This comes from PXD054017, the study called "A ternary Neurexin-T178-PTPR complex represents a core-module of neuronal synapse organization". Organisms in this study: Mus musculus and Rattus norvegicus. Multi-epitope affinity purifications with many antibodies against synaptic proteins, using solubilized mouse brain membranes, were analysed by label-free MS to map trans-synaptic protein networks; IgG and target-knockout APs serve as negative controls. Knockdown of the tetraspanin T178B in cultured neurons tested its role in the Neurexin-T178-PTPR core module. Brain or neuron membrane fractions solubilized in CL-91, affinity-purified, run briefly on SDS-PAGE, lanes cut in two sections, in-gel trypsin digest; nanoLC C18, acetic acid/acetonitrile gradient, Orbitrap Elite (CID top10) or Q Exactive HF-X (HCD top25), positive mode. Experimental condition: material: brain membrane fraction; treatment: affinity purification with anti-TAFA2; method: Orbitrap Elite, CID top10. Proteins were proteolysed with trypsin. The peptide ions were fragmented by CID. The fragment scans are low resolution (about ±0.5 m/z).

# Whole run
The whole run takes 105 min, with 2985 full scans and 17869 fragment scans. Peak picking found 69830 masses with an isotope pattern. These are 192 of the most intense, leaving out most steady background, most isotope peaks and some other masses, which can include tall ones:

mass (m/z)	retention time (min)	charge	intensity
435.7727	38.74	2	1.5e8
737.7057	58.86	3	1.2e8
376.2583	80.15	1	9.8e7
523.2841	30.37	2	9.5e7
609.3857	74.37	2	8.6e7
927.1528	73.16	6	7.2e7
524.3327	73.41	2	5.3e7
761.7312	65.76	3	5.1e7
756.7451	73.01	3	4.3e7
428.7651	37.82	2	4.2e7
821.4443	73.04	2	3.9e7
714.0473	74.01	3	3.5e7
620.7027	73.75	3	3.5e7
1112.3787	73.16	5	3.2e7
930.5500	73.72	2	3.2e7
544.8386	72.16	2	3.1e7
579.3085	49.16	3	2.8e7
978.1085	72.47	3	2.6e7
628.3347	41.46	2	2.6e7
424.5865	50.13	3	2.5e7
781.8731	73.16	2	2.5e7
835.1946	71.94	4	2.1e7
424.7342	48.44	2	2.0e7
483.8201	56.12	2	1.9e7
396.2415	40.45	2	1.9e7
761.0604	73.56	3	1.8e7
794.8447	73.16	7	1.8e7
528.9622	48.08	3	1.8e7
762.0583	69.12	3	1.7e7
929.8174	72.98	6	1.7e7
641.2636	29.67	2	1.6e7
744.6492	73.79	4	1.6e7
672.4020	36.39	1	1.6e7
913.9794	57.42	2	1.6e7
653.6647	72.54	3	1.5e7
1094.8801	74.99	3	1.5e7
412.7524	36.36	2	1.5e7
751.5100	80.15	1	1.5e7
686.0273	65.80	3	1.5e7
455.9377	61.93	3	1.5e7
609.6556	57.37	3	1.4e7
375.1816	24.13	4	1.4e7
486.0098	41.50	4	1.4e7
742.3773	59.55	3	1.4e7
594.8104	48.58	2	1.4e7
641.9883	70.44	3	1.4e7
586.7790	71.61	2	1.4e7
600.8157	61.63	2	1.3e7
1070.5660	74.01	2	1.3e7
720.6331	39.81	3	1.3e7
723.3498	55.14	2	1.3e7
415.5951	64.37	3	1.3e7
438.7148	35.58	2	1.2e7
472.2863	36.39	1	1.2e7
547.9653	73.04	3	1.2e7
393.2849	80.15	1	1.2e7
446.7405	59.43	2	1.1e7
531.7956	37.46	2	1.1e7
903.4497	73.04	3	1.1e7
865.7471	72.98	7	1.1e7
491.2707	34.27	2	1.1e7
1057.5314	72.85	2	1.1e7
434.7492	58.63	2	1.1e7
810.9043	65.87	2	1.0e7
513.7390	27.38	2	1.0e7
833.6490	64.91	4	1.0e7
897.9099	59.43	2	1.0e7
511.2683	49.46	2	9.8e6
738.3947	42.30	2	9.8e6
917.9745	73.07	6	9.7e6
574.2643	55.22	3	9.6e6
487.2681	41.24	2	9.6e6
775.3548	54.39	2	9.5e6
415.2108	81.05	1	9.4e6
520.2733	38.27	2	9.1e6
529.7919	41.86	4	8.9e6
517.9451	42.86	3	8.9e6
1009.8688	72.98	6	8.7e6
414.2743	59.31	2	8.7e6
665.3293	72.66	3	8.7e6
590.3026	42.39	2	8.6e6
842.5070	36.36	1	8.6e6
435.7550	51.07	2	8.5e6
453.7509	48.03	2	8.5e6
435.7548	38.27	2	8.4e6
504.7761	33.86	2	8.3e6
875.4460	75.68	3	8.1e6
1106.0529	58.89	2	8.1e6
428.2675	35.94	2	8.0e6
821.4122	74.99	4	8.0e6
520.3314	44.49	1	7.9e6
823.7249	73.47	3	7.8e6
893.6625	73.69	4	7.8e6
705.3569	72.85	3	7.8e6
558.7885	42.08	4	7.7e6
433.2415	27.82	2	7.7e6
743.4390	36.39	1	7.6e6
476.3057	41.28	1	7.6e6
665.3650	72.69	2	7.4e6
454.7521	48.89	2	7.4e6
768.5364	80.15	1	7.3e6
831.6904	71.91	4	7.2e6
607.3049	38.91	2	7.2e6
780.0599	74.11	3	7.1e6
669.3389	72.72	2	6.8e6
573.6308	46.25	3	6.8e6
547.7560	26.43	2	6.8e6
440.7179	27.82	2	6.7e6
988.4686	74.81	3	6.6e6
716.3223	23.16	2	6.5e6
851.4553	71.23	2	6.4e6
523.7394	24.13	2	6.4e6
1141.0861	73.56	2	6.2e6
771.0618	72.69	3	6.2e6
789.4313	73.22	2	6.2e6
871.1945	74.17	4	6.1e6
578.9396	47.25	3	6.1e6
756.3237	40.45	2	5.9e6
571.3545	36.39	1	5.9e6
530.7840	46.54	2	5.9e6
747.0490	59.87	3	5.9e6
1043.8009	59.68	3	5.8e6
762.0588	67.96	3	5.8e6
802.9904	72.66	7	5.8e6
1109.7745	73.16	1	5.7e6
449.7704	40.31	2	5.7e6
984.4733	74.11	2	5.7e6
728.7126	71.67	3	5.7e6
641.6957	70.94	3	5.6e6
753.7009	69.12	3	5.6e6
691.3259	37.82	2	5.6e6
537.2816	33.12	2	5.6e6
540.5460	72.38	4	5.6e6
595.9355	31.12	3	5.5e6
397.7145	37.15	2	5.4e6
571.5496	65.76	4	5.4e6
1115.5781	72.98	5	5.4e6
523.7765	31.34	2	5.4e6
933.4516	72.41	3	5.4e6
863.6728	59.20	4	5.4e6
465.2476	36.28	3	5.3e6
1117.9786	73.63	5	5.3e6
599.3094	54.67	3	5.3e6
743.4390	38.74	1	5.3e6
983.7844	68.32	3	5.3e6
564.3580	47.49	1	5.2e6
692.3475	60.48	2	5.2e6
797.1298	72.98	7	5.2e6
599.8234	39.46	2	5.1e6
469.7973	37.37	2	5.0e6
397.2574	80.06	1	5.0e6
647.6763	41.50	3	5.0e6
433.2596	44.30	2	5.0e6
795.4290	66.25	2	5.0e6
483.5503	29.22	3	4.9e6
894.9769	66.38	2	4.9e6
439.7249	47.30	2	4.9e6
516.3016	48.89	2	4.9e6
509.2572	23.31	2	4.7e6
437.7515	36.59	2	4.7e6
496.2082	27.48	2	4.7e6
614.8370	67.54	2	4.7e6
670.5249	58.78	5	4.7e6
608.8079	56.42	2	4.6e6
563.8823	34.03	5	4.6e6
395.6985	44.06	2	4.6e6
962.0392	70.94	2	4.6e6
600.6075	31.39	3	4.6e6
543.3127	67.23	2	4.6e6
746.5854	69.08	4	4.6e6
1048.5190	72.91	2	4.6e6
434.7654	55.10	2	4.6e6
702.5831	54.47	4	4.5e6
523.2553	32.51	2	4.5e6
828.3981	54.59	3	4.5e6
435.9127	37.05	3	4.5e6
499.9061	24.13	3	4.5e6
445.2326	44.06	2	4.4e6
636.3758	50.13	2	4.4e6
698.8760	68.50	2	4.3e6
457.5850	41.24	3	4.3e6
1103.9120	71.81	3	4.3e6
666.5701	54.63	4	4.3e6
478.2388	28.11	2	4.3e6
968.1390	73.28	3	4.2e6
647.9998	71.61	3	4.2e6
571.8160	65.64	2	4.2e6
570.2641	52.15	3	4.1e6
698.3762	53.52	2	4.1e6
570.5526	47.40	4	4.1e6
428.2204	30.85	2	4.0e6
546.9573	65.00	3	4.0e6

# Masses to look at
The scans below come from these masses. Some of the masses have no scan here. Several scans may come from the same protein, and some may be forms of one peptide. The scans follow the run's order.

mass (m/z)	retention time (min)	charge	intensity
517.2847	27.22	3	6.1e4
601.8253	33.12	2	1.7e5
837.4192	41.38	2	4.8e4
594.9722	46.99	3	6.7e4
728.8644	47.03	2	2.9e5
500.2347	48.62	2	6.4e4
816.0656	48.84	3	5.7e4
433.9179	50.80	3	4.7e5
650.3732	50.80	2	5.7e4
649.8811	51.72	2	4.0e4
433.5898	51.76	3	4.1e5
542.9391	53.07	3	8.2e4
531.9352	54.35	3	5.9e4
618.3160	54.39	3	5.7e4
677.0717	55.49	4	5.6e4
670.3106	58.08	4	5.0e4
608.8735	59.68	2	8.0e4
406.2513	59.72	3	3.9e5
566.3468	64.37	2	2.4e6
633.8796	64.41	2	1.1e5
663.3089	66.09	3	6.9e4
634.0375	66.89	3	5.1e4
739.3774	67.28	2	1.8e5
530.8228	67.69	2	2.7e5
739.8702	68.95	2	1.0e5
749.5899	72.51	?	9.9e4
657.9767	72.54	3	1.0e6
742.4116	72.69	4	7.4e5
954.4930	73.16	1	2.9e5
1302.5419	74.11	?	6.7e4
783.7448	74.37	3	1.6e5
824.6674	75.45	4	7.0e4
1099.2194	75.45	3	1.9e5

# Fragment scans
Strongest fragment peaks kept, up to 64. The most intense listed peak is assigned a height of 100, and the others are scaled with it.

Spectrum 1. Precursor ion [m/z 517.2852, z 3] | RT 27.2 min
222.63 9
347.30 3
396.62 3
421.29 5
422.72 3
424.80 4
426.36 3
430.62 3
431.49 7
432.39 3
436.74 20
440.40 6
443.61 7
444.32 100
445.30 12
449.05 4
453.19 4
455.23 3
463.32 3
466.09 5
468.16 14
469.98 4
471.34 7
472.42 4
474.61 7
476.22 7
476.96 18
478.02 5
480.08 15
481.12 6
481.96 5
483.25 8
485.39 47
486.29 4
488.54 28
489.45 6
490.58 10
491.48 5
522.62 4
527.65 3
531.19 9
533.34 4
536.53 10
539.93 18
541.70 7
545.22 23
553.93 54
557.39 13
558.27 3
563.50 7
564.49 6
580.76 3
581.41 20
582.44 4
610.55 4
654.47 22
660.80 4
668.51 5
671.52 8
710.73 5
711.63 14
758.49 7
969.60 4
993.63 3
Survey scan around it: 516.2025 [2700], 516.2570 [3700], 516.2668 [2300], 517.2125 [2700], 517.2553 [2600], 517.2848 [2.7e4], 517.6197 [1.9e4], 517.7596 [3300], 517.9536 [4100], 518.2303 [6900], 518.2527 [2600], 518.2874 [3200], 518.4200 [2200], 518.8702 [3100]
Top candidate: KTTHLPNSNLPATR, very strong
Peak annotations: [(222.63, "y4 2+"), (347.30, "y3"), (436.74, "y8 2+"), (444.32, "y4"), (445.30, "y4 isotope"), (468.16, "b4"), (485.39, "y9 2+"), (488.54, "b9-H2O 2+"), (553.93, "b10 2+"), (557.39, "y5"), (558.27, "y5 isotope"), (581.41, "b5"), (582.44, "b5 isotope"), (610.55, "y11 2+"), (654.47, "y6-NH3"), (671.52, "y6"), (711.63, "y13 2+"), (758.49, "y7"), (969.60, "y9"), (993.63, "b9")]

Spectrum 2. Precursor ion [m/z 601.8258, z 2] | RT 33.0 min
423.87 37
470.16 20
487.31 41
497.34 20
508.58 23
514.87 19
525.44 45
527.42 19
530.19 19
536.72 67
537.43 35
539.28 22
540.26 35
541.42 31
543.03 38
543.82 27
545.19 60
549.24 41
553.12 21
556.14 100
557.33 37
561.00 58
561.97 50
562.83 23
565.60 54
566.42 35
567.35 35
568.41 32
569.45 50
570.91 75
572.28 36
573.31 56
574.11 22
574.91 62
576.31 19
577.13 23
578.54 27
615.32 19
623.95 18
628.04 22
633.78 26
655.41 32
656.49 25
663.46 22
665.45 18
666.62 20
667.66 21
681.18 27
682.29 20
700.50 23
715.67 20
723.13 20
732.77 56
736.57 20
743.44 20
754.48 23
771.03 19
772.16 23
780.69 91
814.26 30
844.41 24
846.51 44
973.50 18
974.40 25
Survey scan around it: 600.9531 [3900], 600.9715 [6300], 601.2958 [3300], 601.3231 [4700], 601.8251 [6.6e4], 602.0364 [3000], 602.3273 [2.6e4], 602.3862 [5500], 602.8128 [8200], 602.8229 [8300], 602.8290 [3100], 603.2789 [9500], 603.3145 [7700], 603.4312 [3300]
Top candidate: no reliable match

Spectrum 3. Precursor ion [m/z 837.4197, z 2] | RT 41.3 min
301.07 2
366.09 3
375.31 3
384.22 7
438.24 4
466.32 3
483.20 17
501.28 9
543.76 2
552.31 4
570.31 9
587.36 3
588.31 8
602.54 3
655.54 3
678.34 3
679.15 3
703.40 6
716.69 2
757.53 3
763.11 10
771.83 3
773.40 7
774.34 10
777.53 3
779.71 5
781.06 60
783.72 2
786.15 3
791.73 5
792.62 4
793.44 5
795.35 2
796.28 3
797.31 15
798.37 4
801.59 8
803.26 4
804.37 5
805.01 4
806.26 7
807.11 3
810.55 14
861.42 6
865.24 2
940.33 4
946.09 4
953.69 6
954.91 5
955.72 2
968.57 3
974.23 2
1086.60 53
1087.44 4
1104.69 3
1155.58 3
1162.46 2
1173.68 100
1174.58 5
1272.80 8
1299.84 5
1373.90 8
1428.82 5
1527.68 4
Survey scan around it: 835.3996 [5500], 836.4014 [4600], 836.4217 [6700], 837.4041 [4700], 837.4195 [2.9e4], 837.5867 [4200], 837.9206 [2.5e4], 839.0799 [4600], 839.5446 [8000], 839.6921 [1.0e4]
Top candidate: DGQTVSPQSATNLEVK, very strong
Peak annotations: [(301.07, "b3"), (375.31, "y3"), (384.22, "b4-H2O"), (483.20, "b5-H2O"), (501.28, "b5"), (570.31, "b6-H2O"), (587.36, "y11 2+"), (588.31, "b6"), (602.54, "y5"), (703.40, "y6"), (757.53, "y7-NH3"), (774.34, "y7"), (795.35, "b8-H2O"), (796.28, "b8-NH3"), (861.42, "y8"), (1086.60, "y10"), (1087.44, "y10 isotope"), (1155.58, "y11-H2O"), (1173.68, "y11"), (1174.58, "y11 isotope"), (1272.80, "y12"), (1299.84, "b13"), (1373.90, "y13"), (1428.82, "b14"), (1527.68, "b15")]

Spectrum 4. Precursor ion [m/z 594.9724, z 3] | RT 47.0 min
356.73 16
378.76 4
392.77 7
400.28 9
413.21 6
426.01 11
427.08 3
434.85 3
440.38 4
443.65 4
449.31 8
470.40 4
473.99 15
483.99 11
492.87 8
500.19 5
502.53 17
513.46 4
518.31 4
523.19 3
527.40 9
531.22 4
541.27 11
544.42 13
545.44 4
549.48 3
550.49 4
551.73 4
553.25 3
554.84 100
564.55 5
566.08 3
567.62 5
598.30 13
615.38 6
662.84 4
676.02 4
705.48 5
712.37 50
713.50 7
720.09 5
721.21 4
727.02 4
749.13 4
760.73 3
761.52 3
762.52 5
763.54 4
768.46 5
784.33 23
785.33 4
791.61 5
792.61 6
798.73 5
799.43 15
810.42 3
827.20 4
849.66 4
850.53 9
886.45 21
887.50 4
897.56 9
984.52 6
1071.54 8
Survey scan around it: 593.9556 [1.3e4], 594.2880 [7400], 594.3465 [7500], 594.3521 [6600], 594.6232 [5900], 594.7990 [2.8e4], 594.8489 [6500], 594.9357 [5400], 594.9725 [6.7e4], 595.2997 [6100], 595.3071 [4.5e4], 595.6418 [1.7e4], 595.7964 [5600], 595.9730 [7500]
Top candidate: RTPSVGWLSSPAMTHR, very strong
Peak annotations: [(356.73, "y6 2+"), (400.28, "y7 2+"), (413.21, "y3"), (449.31, "b8 2+"), (483.99, "b9-H2O 2+"), (492.87, "b9 2+"), (527.40, "b10-H2O 2+"), (541.27, "b5"), (544.42, "y4"), (545.44, "y4 isotope"), (598.30, "b6"), (615.38, "y5"), (712.37, "y6"), (713.50, "y6 isotope"), (784.33, "b7"), (785.33, "b7 isotope"), (799.43, "y7"), (886.45, "y8"), (887.50, "y8 isotope"), (897.56, "b8"), (984.52, "b9"), (1071.54, "b10")]

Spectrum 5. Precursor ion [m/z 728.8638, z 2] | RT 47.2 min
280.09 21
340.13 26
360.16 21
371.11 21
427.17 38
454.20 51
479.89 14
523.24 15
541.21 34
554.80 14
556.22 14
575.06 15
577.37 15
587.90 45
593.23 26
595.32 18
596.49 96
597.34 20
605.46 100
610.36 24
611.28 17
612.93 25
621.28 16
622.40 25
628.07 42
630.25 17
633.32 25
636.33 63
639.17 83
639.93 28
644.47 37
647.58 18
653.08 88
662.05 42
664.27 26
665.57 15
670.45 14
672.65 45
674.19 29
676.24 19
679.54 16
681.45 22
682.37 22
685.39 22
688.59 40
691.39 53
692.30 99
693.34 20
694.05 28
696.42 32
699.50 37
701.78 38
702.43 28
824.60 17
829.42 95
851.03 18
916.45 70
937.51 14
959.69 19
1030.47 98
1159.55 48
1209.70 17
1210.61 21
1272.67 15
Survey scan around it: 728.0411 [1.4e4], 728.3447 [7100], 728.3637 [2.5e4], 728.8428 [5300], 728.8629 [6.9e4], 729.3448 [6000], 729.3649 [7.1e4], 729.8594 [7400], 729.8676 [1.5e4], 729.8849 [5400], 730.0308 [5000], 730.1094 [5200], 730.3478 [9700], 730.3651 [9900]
Top candidate: SPLENSVPC(cam)LANR, very strong
Peak annotations: [(280.09, "b3-H2O"), (360.16, "y3"), (427.17, "b4"), (523.24, "b5-H2O"), (541.21, "b5"), (633.32, "y5"), (685.39, "y12 2+"), (829.42, "y7"), (916.45, "y8"), (1030.47, "y9"), (1159.55, "y10"), (1272.67, "y11")]

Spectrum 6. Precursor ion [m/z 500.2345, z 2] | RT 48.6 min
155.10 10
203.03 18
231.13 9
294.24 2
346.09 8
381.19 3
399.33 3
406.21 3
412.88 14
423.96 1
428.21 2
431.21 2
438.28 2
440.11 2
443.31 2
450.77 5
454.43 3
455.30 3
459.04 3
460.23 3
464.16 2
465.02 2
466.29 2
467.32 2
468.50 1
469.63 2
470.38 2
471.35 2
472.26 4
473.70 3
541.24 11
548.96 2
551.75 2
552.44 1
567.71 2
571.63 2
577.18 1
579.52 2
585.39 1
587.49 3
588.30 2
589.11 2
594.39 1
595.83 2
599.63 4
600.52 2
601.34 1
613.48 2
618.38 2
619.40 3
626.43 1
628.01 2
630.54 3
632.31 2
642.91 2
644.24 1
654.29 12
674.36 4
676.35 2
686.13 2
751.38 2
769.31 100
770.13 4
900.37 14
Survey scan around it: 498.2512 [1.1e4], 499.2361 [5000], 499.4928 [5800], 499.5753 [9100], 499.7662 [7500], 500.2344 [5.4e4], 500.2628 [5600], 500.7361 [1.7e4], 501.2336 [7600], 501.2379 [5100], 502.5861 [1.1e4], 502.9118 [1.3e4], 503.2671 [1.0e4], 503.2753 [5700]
Top candidate: VMDLC(cam)FSK, very strong
Peak annotations: [(203.03, "a2"), (231.13, "b2"), (346.09, "b3"), (381.19, "y3"), (431.21, "a4"), (450.77, "y7 2+"), (541.24, "y4"), (654.29, "y5"), (769.31, "y6"), (770.13, "y6 isotope"), (900.37, "y7")]

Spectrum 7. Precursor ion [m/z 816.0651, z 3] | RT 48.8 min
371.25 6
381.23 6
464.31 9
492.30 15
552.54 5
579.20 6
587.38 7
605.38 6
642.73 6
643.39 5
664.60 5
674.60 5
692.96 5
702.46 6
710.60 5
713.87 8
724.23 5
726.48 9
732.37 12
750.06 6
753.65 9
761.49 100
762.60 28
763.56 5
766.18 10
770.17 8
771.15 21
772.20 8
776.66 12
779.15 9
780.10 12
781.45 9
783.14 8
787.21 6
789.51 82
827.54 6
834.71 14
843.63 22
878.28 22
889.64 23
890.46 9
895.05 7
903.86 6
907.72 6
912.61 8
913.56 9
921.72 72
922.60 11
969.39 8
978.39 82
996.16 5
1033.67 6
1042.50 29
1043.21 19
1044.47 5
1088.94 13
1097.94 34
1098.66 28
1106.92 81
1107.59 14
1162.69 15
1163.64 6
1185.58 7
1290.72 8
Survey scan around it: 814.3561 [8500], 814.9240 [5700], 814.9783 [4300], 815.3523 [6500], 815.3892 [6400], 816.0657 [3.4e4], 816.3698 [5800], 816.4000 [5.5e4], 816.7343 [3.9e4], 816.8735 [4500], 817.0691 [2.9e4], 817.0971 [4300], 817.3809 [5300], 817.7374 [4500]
Top candidate: SM(ox)QELSTLHIQGSEQPSLTTSR, weak; else SM(ox)QELSTIHIQGSEQPSLTTSR, weak
Leucine and isoleucine cannot be told apart here.
Peak annotations for the first candidate: [(381.23, "y7 2+"), (464.31, "y4"), (492.30, "b4"), (587.38, "b5-H2O"), (605.38, "b5"), (664.60, "y6"), (702.46, "y13 2+"), (761.49, "y7"), (762.60, "y7 isotope"), (771.15, "y14 2+"), (827.54, "y15 2+"), (834.71, "b15-H2O 2+"), (843.63, "b15 2+"), (878.28, "y16 2+"), (889.64, "y8"), (890.46, "y8 isotope"), (912.61, "y17-H2O 2+"), (921.72, "y17 2+"), (978.39, "y18 2+"), (1042.50, "y19 2+ or b19 2+"), (1106.92, "y20 2+"), (1162.69, "y11"), (1163.64, "y11 isotope"), (1290.72, "y12")]

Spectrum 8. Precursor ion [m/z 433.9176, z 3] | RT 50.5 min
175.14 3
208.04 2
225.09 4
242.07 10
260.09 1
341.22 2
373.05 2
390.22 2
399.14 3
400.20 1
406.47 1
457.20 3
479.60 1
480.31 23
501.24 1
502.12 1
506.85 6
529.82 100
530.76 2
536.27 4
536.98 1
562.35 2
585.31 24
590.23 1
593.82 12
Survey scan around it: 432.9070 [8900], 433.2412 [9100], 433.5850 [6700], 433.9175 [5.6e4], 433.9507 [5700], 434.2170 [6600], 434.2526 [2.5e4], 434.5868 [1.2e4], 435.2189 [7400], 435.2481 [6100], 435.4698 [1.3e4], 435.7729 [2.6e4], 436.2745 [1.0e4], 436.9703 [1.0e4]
Top candidate: LQVPN(deam)VFKPTR, strong
Peak annotations: [(175.14, "y1"), (225.09, "b2-NH3"), (242.07, "b2"), (341.22, "b3"), (480.31, "y8 2+"), (529.82, "y9 2+"), (536.27, "b5-NH3"), (585.31, "y10-NH3 2+ or y10-H2O 2+"), (593.82, "y10 2+")]

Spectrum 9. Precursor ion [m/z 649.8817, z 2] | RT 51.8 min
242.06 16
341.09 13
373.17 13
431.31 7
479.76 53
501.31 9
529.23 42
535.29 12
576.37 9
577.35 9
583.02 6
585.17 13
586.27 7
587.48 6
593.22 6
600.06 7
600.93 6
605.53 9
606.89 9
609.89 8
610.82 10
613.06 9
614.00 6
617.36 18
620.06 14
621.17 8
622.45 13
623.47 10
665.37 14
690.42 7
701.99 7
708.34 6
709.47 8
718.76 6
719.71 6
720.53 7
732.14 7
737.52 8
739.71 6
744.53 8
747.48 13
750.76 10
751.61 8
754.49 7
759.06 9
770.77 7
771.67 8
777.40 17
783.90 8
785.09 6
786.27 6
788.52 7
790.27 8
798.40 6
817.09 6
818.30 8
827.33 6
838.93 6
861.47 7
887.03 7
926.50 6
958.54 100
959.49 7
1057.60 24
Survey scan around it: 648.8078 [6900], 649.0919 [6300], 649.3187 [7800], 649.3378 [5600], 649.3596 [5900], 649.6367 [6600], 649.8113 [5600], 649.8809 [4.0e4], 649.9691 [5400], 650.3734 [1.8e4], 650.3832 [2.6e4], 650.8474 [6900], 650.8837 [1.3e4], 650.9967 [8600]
Top candidate: LQVPNVFKPTR, very strong
Peak annotations: [(242.06, "b2"), (341.09, "b3"), (373.17, "y3"), (431.31, "y7 2+"), (479.76, "y8 2+"), (501.31, "y4"), (529.23, "y9 2+"), (535.29, "b5-NH3"), (747.48, "y6"), (798.40, "b7"), (861.47, "y7"), (926.50, "b8"), (958.54, "y8"), (959.49, "y8 isotope"), (1057.60, "y9")]

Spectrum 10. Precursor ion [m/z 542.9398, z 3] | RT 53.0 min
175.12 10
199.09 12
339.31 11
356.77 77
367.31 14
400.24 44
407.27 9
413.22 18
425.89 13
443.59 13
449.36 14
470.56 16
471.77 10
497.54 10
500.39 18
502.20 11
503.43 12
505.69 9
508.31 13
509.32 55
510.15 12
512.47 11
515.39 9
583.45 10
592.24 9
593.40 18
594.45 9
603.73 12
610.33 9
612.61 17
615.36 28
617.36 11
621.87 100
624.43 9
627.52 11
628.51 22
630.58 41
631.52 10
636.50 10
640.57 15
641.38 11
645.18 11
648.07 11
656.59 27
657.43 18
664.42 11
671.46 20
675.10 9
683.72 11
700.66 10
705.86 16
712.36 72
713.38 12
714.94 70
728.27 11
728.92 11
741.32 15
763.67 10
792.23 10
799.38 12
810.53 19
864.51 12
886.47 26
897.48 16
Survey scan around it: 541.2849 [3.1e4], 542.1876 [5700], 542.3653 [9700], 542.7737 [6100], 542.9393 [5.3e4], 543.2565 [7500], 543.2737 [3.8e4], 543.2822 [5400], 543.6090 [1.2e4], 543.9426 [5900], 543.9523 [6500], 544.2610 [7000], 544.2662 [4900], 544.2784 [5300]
Against scan 4, this peptide measures about 156.10 Da lighter. Shared peaks include that scan's y3, y5, y6, y6 2+, y7, y7 2+ and y8. Moved by the same mass: that scan's b8 to 741.32 (b7 here).
Top candidate: TPSVGWLSSPAMTHR, very strong
Peak annotations: [(175.12, "y1"), (199.09, "b2"), (356.77, "y6 2+"), (400.24, "y7 2+"), (413.22, "y3"), (500.39, "y9 2+"), (509.32, "y14 3+"), (593.40, "y10 2+"), (610.33, "b6-H2O"), (615.36, "y5"), (621.87, "y11 2+"), (671.46, "y12 2+"), (712.36, "y6"), (713.38, "y6 isotope"), (714.94, "y13 2+"), (741.32, "b7"), (763.67, "y14 2+"), (799.38, "y7"), (886.47, "y8"), (897.48, "b9-H2O")]

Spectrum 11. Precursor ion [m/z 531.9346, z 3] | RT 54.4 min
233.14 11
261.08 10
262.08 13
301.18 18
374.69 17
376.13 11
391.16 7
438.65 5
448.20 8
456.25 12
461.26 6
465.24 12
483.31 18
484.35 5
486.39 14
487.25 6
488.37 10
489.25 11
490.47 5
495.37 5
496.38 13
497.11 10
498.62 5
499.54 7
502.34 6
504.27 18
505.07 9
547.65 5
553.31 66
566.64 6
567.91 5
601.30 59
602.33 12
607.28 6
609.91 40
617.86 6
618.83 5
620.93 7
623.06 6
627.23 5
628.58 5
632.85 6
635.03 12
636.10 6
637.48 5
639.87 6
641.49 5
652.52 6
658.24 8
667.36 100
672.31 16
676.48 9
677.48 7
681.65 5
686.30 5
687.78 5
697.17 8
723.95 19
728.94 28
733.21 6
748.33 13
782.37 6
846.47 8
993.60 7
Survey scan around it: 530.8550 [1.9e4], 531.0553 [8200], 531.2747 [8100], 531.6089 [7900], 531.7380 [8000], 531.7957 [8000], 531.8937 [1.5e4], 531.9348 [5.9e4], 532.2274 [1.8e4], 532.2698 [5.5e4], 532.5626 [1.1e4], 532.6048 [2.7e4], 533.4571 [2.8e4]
Top candidate: M(ox)LDIGGDKFPLESR, very strong
Peak annotations: [(233.14, "a2"), (261.08, "b2"), (262.08, "y2"), (301.18, "y5 2+"), (374.69, "y6 2+"), (376.13, "b3"), (391.16, "y3"), (438.65, "y7 2+"), (461.26, "a4"), (488.37, "b9-H2O 2+"), (489.25, "b4"), (496.38, "y8 2+"), (497.11, "b9 2+"), (504.27, "y4"), (553.31, "y10 2+"), (601.30, "y5"), (609.91, "y11 2+"), (667.36, "y12 2+"), (723.95, "y13 2+"), (748.33, "y6"), (846.47, "b8")]

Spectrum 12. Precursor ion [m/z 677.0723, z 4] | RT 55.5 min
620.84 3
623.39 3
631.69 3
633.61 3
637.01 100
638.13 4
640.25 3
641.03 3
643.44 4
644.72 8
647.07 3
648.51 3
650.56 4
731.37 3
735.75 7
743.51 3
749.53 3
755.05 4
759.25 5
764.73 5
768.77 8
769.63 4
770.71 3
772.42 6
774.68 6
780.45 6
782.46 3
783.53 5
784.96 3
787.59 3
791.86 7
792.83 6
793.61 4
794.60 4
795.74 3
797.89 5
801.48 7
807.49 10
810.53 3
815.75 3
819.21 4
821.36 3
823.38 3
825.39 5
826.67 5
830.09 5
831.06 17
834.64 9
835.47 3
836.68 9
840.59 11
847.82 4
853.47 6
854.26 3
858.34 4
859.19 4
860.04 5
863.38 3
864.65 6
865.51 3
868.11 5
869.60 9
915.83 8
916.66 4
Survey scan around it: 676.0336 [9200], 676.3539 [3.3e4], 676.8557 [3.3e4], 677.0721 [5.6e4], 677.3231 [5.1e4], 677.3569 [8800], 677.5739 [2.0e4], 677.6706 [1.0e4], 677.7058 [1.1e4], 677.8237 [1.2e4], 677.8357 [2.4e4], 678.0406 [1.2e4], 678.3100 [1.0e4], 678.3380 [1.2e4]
Top candidate: unknown

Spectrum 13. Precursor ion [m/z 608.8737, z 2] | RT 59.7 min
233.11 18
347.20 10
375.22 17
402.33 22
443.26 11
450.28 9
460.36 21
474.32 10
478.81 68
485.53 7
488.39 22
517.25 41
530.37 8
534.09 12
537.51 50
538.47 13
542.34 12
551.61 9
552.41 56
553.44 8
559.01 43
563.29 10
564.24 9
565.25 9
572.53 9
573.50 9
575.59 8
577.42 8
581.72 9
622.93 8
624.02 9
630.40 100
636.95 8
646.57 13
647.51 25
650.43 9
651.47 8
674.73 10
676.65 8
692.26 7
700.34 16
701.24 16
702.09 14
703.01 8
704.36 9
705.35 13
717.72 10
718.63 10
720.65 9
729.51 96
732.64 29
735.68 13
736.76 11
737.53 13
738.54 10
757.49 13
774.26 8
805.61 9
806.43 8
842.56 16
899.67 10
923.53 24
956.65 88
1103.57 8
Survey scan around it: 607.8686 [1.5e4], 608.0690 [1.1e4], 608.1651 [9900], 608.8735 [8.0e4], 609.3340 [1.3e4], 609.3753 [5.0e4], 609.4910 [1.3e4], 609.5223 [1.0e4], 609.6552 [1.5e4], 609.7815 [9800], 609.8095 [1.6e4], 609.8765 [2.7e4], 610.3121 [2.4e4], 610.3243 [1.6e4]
Top candidate: LFGGLVLDVKR, very strong
Peak annotations: [(233.11, "a2"), (347.20, "a4"), (375.22, "b4"), (402.33, "y3"), (450.28, "y8 2+"), (478.81, "y9 2+"), (488.39, "b5"), (517.25, "y4"), (552.41, "y10 2+"), (630.40, "y5"), (700.34, "b7"), (729.51, "y6"), (842.56, "y7"), (899.67, "y8"), (956.65, "y9"), (1103.57, "y10")]

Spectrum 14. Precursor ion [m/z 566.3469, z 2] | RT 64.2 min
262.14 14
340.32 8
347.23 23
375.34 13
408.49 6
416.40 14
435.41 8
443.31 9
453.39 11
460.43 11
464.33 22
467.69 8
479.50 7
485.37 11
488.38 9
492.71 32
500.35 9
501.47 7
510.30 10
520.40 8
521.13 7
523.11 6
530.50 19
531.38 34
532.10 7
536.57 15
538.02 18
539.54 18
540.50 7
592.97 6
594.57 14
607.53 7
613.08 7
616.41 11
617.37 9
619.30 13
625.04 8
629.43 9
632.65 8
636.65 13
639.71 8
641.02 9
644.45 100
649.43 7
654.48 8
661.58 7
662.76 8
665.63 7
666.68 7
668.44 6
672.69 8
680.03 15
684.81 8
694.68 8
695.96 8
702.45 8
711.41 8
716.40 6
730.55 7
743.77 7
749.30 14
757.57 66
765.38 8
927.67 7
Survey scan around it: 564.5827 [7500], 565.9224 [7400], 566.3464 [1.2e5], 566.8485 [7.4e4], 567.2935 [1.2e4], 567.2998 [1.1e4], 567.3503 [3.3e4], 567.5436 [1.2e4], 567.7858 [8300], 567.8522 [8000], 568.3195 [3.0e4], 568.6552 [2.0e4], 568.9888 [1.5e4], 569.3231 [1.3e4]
Top candidate: SSLSRLLSLR, weak
Peak annotations: [(347.23, "a4"), (375.34, "y3 or b4"), (488.38, "y4"), (523.11, "y9 2+"), (531.38, "b5"), (616.41, "a6"), (644.45, "b6"), (757.57, "y6")]

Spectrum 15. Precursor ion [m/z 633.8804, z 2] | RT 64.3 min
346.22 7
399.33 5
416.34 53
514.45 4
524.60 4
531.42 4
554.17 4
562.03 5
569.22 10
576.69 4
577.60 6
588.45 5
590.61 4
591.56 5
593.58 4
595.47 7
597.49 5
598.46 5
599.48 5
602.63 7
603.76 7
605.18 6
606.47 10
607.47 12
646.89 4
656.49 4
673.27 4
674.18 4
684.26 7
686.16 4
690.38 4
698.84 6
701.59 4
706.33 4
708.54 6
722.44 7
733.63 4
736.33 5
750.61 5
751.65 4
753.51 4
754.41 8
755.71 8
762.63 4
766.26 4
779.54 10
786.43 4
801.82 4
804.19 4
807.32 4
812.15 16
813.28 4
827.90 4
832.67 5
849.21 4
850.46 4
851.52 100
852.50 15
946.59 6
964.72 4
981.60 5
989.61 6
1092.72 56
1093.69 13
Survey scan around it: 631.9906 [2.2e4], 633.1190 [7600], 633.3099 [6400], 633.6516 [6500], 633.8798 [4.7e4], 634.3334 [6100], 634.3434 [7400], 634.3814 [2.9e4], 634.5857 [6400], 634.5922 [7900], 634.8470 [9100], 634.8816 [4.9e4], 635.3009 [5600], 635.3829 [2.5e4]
Top candidate: not identified

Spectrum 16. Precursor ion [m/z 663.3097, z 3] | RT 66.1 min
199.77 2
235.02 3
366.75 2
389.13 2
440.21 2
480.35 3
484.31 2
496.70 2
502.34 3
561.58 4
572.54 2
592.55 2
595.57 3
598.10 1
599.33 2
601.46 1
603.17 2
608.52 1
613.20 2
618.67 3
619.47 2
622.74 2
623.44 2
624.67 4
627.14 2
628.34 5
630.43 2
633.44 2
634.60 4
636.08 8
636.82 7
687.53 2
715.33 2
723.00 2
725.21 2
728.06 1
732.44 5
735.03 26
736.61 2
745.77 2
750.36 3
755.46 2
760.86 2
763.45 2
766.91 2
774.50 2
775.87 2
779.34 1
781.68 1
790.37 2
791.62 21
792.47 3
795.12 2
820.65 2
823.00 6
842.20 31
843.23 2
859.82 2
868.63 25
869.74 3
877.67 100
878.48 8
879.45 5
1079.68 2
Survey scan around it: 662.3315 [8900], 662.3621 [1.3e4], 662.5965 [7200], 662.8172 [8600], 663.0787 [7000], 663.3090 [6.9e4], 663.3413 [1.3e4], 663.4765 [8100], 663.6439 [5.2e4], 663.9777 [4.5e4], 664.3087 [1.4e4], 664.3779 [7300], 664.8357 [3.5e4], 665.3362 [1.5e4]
Top candidate: SM(ox)ATIMTDEIFHDVAYK, very strong
Peak annotations: [(235.02, "b2"), (480.35, "y4"), (502.34, "b5-H2O"), (732.44, "y6"), (735.03, "y12 2+"), (791.62, "y13 2+"), (842.20, "y14 2+"), (868.63, "y15-H2O 2+"), (877.67, "y15 2+")]

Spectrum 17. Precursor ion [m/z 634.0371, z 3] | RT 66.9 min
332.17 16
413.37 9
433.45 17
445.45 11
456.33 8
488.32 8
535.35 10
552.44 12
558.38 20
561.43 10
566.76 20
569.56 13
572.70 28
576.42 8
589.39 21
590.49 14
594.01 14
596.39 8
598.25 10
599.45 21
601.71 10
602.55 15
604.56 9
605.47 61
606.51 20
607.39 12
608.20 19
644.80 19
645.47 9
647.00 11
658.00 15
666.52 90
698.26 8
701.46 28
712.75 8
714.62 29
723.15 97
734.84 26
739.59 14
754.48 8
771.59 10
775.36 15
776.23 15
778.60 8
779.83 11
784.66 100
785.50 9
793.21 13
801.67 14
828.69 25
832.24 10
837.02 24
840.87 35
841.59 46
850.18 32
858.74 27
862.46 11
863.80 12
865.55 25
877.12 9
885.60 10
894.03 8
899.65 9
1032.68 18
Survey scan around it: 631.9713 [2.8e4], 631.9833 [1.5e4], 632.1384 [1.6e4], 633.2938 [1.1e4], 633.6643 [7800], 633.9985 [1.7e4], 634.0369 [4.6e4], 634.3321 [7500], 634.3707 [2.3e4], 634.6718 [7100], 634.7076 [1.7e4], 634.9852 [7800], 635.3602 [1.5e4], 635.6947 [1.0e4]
Top candidate: no peptide assigned

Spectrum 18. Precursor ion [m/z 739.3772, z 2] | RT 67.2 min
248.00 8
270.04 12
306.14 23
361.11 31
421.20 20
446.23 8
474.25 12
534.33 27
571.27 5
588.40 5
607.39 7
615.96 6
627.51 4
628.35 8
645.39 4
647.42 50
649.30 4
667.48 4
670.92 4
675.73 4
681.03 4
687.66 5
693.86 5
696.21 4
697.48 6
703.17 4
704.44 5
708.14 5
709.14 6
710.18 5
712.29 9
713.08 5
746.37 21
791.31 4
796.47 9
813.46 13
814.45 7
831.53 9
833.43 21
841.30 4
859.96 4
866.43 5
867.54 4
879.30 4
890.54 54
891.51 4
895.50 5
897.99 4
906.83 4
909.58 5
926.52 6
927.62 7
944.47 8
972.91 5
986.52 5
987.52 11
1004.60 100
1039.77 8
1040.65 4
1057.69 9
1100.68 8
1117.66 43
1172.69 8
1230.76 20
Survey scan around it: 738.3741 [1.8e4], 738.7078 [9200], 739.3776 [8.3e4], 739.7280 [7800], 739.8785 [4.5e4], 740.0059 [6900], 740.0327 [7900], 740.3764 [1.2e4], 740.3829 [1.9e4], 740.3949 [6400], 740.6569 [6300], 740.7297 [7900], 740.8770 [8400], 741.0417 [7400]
Top candidate: SC(cam)LINGSVLLDMR, very strong
Peak annotations: [(248.00, "b2"), (306.14, "y2"), (361.11, "b3"), (421.20, "y3"), (474.25, "b4"), (534.33, "y4"), (571.27, "b5-NH3"), (588.40, "b5"), (615.96, "y11 2+"), (628.35, "b6-NH3"), (645.39, "b6"), (647.42, "y5"), (704.44, "a7"), (746.37, "y6"), (813.46, "b8-H2O"), (831.53, "b8"), (833.43, "y7"), (890.54, "y8"), (891.51, "y8 isotope"), (926.52, "b9-H2O"), (944.47, "b9"), (986.52, "y9-H2O"), (987.52, "y9-NH3"), (1004.60, "y9"), (1057.69, "b10"), (1100.68, "y10-NH3"), (1117.66, "y10"), (1172.69, "b11"), (1230.76, "y11")]

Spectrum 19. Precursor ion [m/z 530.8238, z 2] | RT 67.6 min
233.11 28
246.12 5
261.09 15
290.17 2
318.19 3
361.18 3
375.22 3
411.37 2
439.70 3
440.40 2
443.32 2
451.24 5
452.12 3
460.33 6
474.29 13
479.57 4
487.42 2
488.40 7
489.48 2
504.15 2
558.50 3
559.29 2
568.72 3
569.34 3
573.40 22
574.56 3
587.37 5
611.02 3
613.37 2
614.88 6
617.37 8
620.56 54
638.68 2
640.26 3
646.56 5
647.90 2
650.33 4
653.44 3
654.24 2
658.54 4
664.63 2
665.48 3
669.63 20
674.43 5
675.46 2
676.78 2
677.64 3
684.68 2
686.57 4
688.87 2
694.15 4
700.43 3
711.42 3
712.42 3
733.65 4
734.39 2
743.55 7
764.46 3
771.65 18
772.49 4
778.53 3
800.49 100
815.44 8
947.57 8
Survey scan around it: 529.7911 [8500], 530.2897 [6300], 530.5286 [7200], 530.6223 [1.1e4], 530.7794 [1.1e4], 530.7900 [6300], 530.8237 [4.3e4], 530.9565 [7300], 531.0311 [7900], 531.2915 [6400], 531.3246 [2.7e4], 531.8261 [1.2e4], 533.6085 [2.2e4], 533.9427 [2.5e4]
Compared with scan 13, the neutral mass is about 156.10 Da lighter. Shared peaks include scan 13's b4, b5 and b7. Moved by the same mass: that scan's y3 to 246.12 (y2 here), y4 to 361.18 (y3 here), y5 to 474.29 (y4 here), y6 to 573.40 (y5 here), y8 to 743.55 (y7 here).
Top candidate: LFGGLVLDVK, very strong
Peak annotations: [(233.11, "a2"), (246.12, "y2"), (261.09, "b2"), (290.17, "a3"), (318.19, "b3"), (361.18, "y3"), (375.22, "b4"), (460.33, "a5"), (474.29, "y4"), (488.40, "b5"), (489.48, "b5 isotope"), (569.34, "b6-H2O"), (573.40, "y5"), (574.56, "y5 isotope"), (587.37, "b6"), (700.43, "b7"), (743.55, "y7"), (800.49, "y8"), (815.44, "b8"), (947.57, "y9")]

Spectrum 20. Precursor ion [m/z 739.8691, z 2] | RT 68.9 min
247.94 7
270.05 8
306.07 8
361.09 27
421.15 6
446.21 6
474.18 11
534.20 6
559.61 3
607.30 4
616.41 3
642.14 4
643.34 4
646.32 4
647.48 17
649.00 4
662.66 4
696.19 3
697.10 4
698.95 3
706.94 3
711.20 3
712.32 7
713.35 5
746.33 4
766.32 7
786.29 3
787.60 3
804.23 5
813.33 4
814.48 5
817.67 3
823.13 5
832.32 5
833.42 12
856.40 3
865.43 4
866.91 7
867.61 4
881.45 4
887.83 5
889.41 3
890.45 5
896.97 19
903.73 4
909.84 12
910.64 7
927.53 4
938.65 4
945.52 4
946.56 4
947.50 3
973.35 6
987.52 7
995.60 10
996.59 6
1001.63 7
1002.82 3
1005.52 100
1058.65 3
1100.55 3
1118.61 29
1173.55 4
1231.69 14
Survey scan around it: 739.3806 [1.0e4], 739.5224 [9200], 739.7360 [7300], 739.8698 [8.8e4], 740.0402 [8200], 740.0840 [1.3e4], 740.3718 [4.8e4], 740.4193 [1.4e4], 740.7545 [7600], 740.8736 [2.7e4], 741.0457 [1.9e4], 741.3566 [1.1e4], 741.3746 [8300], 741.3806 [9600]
Against scan 18, this peptide measures about 0.98 Da heavier. Recurring here: scan 18's b4, y2, y3, y4, y5, y6, y7 and y8.
Top candidate: SC(cam)LIN(deam)GSVLLDMR, very strong
Peak annotations: [(247.94, "b2"), (306.07, "y2"), (361.09, "b3"), (421.15, "y3"), (446.21, "a4"), (474.18, "b4"), (534.20, "y4"), (646.32, "b6"), (647.48, "y5"), (746.33, "y6"), (814.48, "b8-H2O"), (832.32, "b8"), (833.42, "y7"), (890.45, "y8"), (927.53, "b9-H2O"), (945.52, "b9"), (987.52, "y9-H2O"), (1005.52, "y9"), (1058.65, "b10"), (1100.55, "y10-H2O"), (1118.61, "y10"), (1173.55, "b11"), (1231.69, "y11")]

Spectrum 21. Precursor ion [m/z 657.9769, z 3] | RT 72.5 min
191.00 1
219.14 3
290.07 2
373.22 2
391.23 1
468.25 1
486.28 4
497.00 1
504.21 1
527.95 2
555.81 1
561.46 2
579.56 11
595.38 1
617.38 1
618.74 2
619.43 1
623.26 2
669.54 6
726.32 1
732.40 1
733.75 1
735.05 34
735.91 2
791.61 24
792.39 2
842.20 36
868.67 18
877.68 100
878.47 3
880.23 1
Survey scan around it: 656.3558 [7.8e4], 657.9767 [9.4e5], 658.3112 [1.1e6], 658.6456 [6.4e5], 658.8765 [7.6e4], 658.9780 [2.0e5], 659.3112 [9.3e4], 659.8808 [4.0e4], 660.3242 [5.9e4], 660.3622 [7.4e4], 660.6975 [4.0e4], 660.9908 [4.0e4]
Against scan 16, the neutral mass is about 16.00 Da lighter. The peaks in common include scan 16's y12 2+, y13 2+, y14 2+ and y15 2+. Moved by the same mass: that scan's b2 to 219.14.
Top candidate: SMATIMTDEIFHDVAYK, very strong
Peak annotations: [(219.14, "b2"), (373.22, "b4-H2O"), (486.28, "b5-H2O"), (579.56, "y15-H2O 3+"), (618.74, "y10 2+"), (669.54, "y11 2+"), (735.05, "y12 2+"), (791.61, "y13 2+"), (842.20, "y14 2+"), (868.67, "y15-H2O 2+"), (877.68, "y15 2+")]

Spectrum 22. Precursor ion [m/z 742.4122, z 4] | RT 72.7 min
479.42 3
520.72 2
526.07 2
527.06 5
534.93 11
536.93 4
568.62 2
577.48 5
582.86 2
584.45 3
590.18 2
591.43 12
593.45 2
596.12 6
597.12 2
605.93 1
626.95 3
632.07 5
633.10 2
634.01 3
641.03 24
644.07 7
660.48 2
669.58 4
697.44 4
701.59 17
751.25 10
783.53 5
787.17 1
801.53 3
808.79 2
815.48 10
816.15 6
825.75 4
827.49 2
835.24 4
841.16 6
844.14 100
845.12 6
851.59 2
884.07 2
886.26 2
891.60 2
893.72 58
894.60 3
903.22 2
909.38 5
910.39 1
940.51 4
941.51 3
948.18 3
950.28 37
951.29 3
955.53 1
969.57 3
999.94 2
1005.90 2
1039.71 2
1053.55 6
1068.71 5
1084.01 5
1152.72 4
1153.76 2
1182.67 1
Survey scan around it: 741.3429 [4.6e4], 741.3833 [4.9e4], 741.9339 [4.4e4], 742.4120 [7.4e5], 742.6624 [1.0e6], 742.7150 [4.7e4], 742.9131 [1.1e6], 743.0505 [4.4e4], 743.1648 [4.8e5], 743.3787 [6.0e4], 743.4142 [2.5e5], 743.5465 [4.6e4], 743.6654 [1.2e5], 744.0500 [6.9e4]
Top candidate: KIPTGAEASNVLVGEVDTLDRPIVAFVR, very strong
Peak annotations: [(534.93, "b11 2+"), (591.43, "y5"), (641.03, "b13 2+"), (697.44, "b7"), (701.59, "y12 2+"), (751.25, "y13 2+ or b8-NH3"), (801.53, "y7"), (815.48, "y14 2+"), (841.16, "b17 2+"), (844.14, "y15 2+"), (893.72, "y16 2+"), (948.18, "b19 2+"), (950.28, "y17 2+"), (969.57, "b10"), (1068.71, "b11")]

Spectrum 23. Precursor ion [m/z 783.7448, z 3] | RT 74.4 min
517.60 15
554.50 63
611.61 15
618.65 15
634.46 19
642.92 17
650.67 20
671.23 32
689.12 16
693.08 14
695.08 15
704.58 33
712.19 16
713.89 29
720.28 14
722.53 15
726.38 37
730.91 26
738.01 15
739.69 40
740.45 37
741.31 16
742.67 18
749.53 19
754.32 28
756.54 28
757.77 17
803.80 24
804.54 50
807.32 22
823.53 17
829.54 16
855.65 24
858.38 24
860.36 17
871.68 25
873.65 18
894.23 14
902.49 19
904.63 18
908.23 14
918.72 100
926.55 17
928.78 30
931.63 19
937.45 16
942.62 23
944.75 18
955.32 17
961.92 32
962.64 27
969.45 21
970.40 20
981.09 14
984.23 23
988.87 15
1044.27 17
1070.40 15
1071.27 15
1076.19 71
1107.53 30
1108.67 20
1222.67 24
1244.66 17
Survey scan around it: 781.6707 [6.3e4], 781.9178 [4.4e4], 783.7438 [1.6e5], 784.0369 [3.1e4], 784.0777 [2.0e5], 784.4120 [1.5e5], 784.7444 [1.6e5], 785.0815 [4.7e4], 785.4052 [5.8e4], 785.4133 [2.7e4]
Top candidate: unknown

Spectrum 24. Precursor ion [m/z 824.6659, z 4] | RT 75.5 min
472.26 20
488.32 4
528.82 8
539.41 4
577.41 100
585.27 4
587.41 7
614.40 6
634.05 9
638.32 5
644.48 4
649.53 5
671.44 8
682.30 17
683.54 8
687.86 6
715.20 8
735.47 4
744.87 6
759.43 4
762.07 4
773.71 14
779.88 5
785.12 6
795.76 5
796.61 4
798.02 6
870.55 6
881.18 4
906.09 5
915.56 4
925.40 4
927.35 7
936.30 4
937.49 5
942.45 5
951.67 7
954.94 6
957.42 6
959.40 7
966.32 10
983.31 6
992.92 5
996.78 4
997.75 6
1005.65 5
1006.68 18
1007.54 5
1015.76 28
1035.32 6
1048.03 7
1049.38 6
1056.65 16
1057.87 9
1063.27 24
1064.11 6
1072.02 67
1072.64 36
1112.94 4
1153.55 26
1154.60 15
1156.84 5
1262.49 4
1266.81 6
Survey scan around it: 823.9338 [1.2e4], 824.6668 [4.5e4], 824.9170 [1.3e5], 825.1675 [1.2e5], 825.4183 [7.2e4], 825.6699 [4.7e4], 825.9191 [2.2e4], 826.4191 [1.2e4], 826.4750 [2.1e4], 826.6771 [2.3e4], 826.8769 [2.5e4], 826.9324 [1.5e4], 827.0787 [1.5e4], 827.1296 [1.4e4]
Top candidate: ERDDLLAGIDEFLDQVTVLPPGEWDPSIR, very strong
Peak annotations: [(472.26, "y4"), (577.41, "y10 2+"), (587.41, "y5"), (634.05, "y11 2+"), (773.71, "y6"), (870.55, "b8"), (915.56, "b16 2+"), (959.40, "y8"), (966.32, "b17 2+"), (1006.68, "b18-H2O 2+"), (1015.76, "b18 2+"), (1035.32, "y18 2+"), (1056.65, "y9"), (1063.27, "b19-H2O 2+"), (1072.02, "b19 2+"), (1153.55, "y10"), (1154.60, "y10 isotope"), (1266.81, "y11")]

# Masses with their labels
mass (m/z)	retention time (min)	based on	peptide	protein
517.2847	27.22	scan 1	KTTHLPNSNLPATR	Kcnd3
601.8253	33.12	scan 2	unlabelled	-
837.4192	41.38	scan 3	DGQTVSPQSATNLEVK	Slc4a8
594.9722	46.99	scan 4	RTPSVGWLSSPAMTHR	Slc4a4
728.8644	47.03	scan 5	SPLENSVPC(cam)LANR	Slc4a4
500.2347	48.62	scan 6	VMDLC(cam)FSK	Slc4a8
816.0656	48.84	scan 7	SM(ox)QELSTLHIQGSEQPSLTTSR (I or L uncertain)	Kcnd3
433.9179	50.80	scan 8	LQVPN(deam)VFKPTR	Slc4a8
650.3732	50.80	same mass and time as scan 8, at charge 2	LQVPN(deam)VFKPTR	Slc4a8
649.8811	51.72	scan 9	LQVPNVFKPTR	Slc4a8
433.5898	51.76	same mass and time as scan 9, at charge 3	LQVPNVFKPTR	Slc4a8
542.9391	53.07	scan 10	TPSVGWLSSPAMTHR	Slc4a4
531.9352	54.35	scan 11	M(ox)LDIGGDKFPLESR	Slc4a8
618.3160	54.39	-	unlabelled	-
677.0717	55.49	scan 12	unlabelled	-
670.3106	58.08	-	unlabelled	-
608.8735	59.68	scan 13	LFGGLVLDVKR	Slc4a8
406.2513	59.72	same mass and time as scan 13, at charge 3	LFGGLVLDVKR	Slc4a8
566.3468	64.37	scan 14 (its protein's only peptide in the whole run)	SSLSRLLSLR (uncertain)	Dcaf12l1 (or a close relative), if the peptide is right (rests on one peptide)
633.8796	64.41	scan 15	unlabelled	-
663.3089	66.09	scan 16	SM(ox)ATIMTDEIFHDVAYK	Slc4a8
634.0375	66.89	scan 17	unlabelled	-
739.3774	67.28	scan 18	SC(cam)LINGSVLLDMR	Slc4a8
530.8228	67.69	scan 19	LFGGLVLDVK	Slc4a8
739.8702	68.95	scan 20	SC(cam)LIN(deam)GSVLLDMR	Slc4a8
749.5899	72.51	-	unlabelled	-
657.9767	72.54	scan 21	SMATIMTDEIFHDVAYK	Slc4a8
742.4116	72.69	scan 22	KIPTGAEASNVLVGEVDTLDRPIVAFVR	Slc4a8
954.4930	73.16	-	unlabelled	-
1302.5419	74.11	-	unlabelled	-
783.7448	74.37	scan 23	unlabelled	-
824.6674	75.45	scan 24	ERDDLLAGIDEFLDQVTVLPPGEWDPSIR	Slc4a8
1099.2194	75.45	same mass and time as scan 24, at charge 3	ERDDLLAGIDEFLDQVTVLPPGEWDPSIR	Slc4a8

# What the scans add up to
- Scans 1 and 7: 2 peptides of A-type voltage-gated potassium channel KCND3 (Kcnd3, Q9Z0V1). These scans cover residues 553-566 and 569-590 of its 655 residues.
- Scans 3, 6, 8, 9, 11, 13, 16, 18, 19, 20, 21, 22 and 24: 10 peptides of Electroneutral sodium bicarbonate exchanger 1 (Slc4a8, Q8JZR6). These scans cover residues 171-183, 254-269, 291-318, 357-373, 376-404, 449-459, 753-763, 989-996 and 1028-1041 of its 1089 residues.
- Scans 4, 5 and 10: 3 peptides of Anion exchange protein (Slc4a4, A0A668KM61). These scans cover residues 246-258 and 268-283 of its 1111 residues.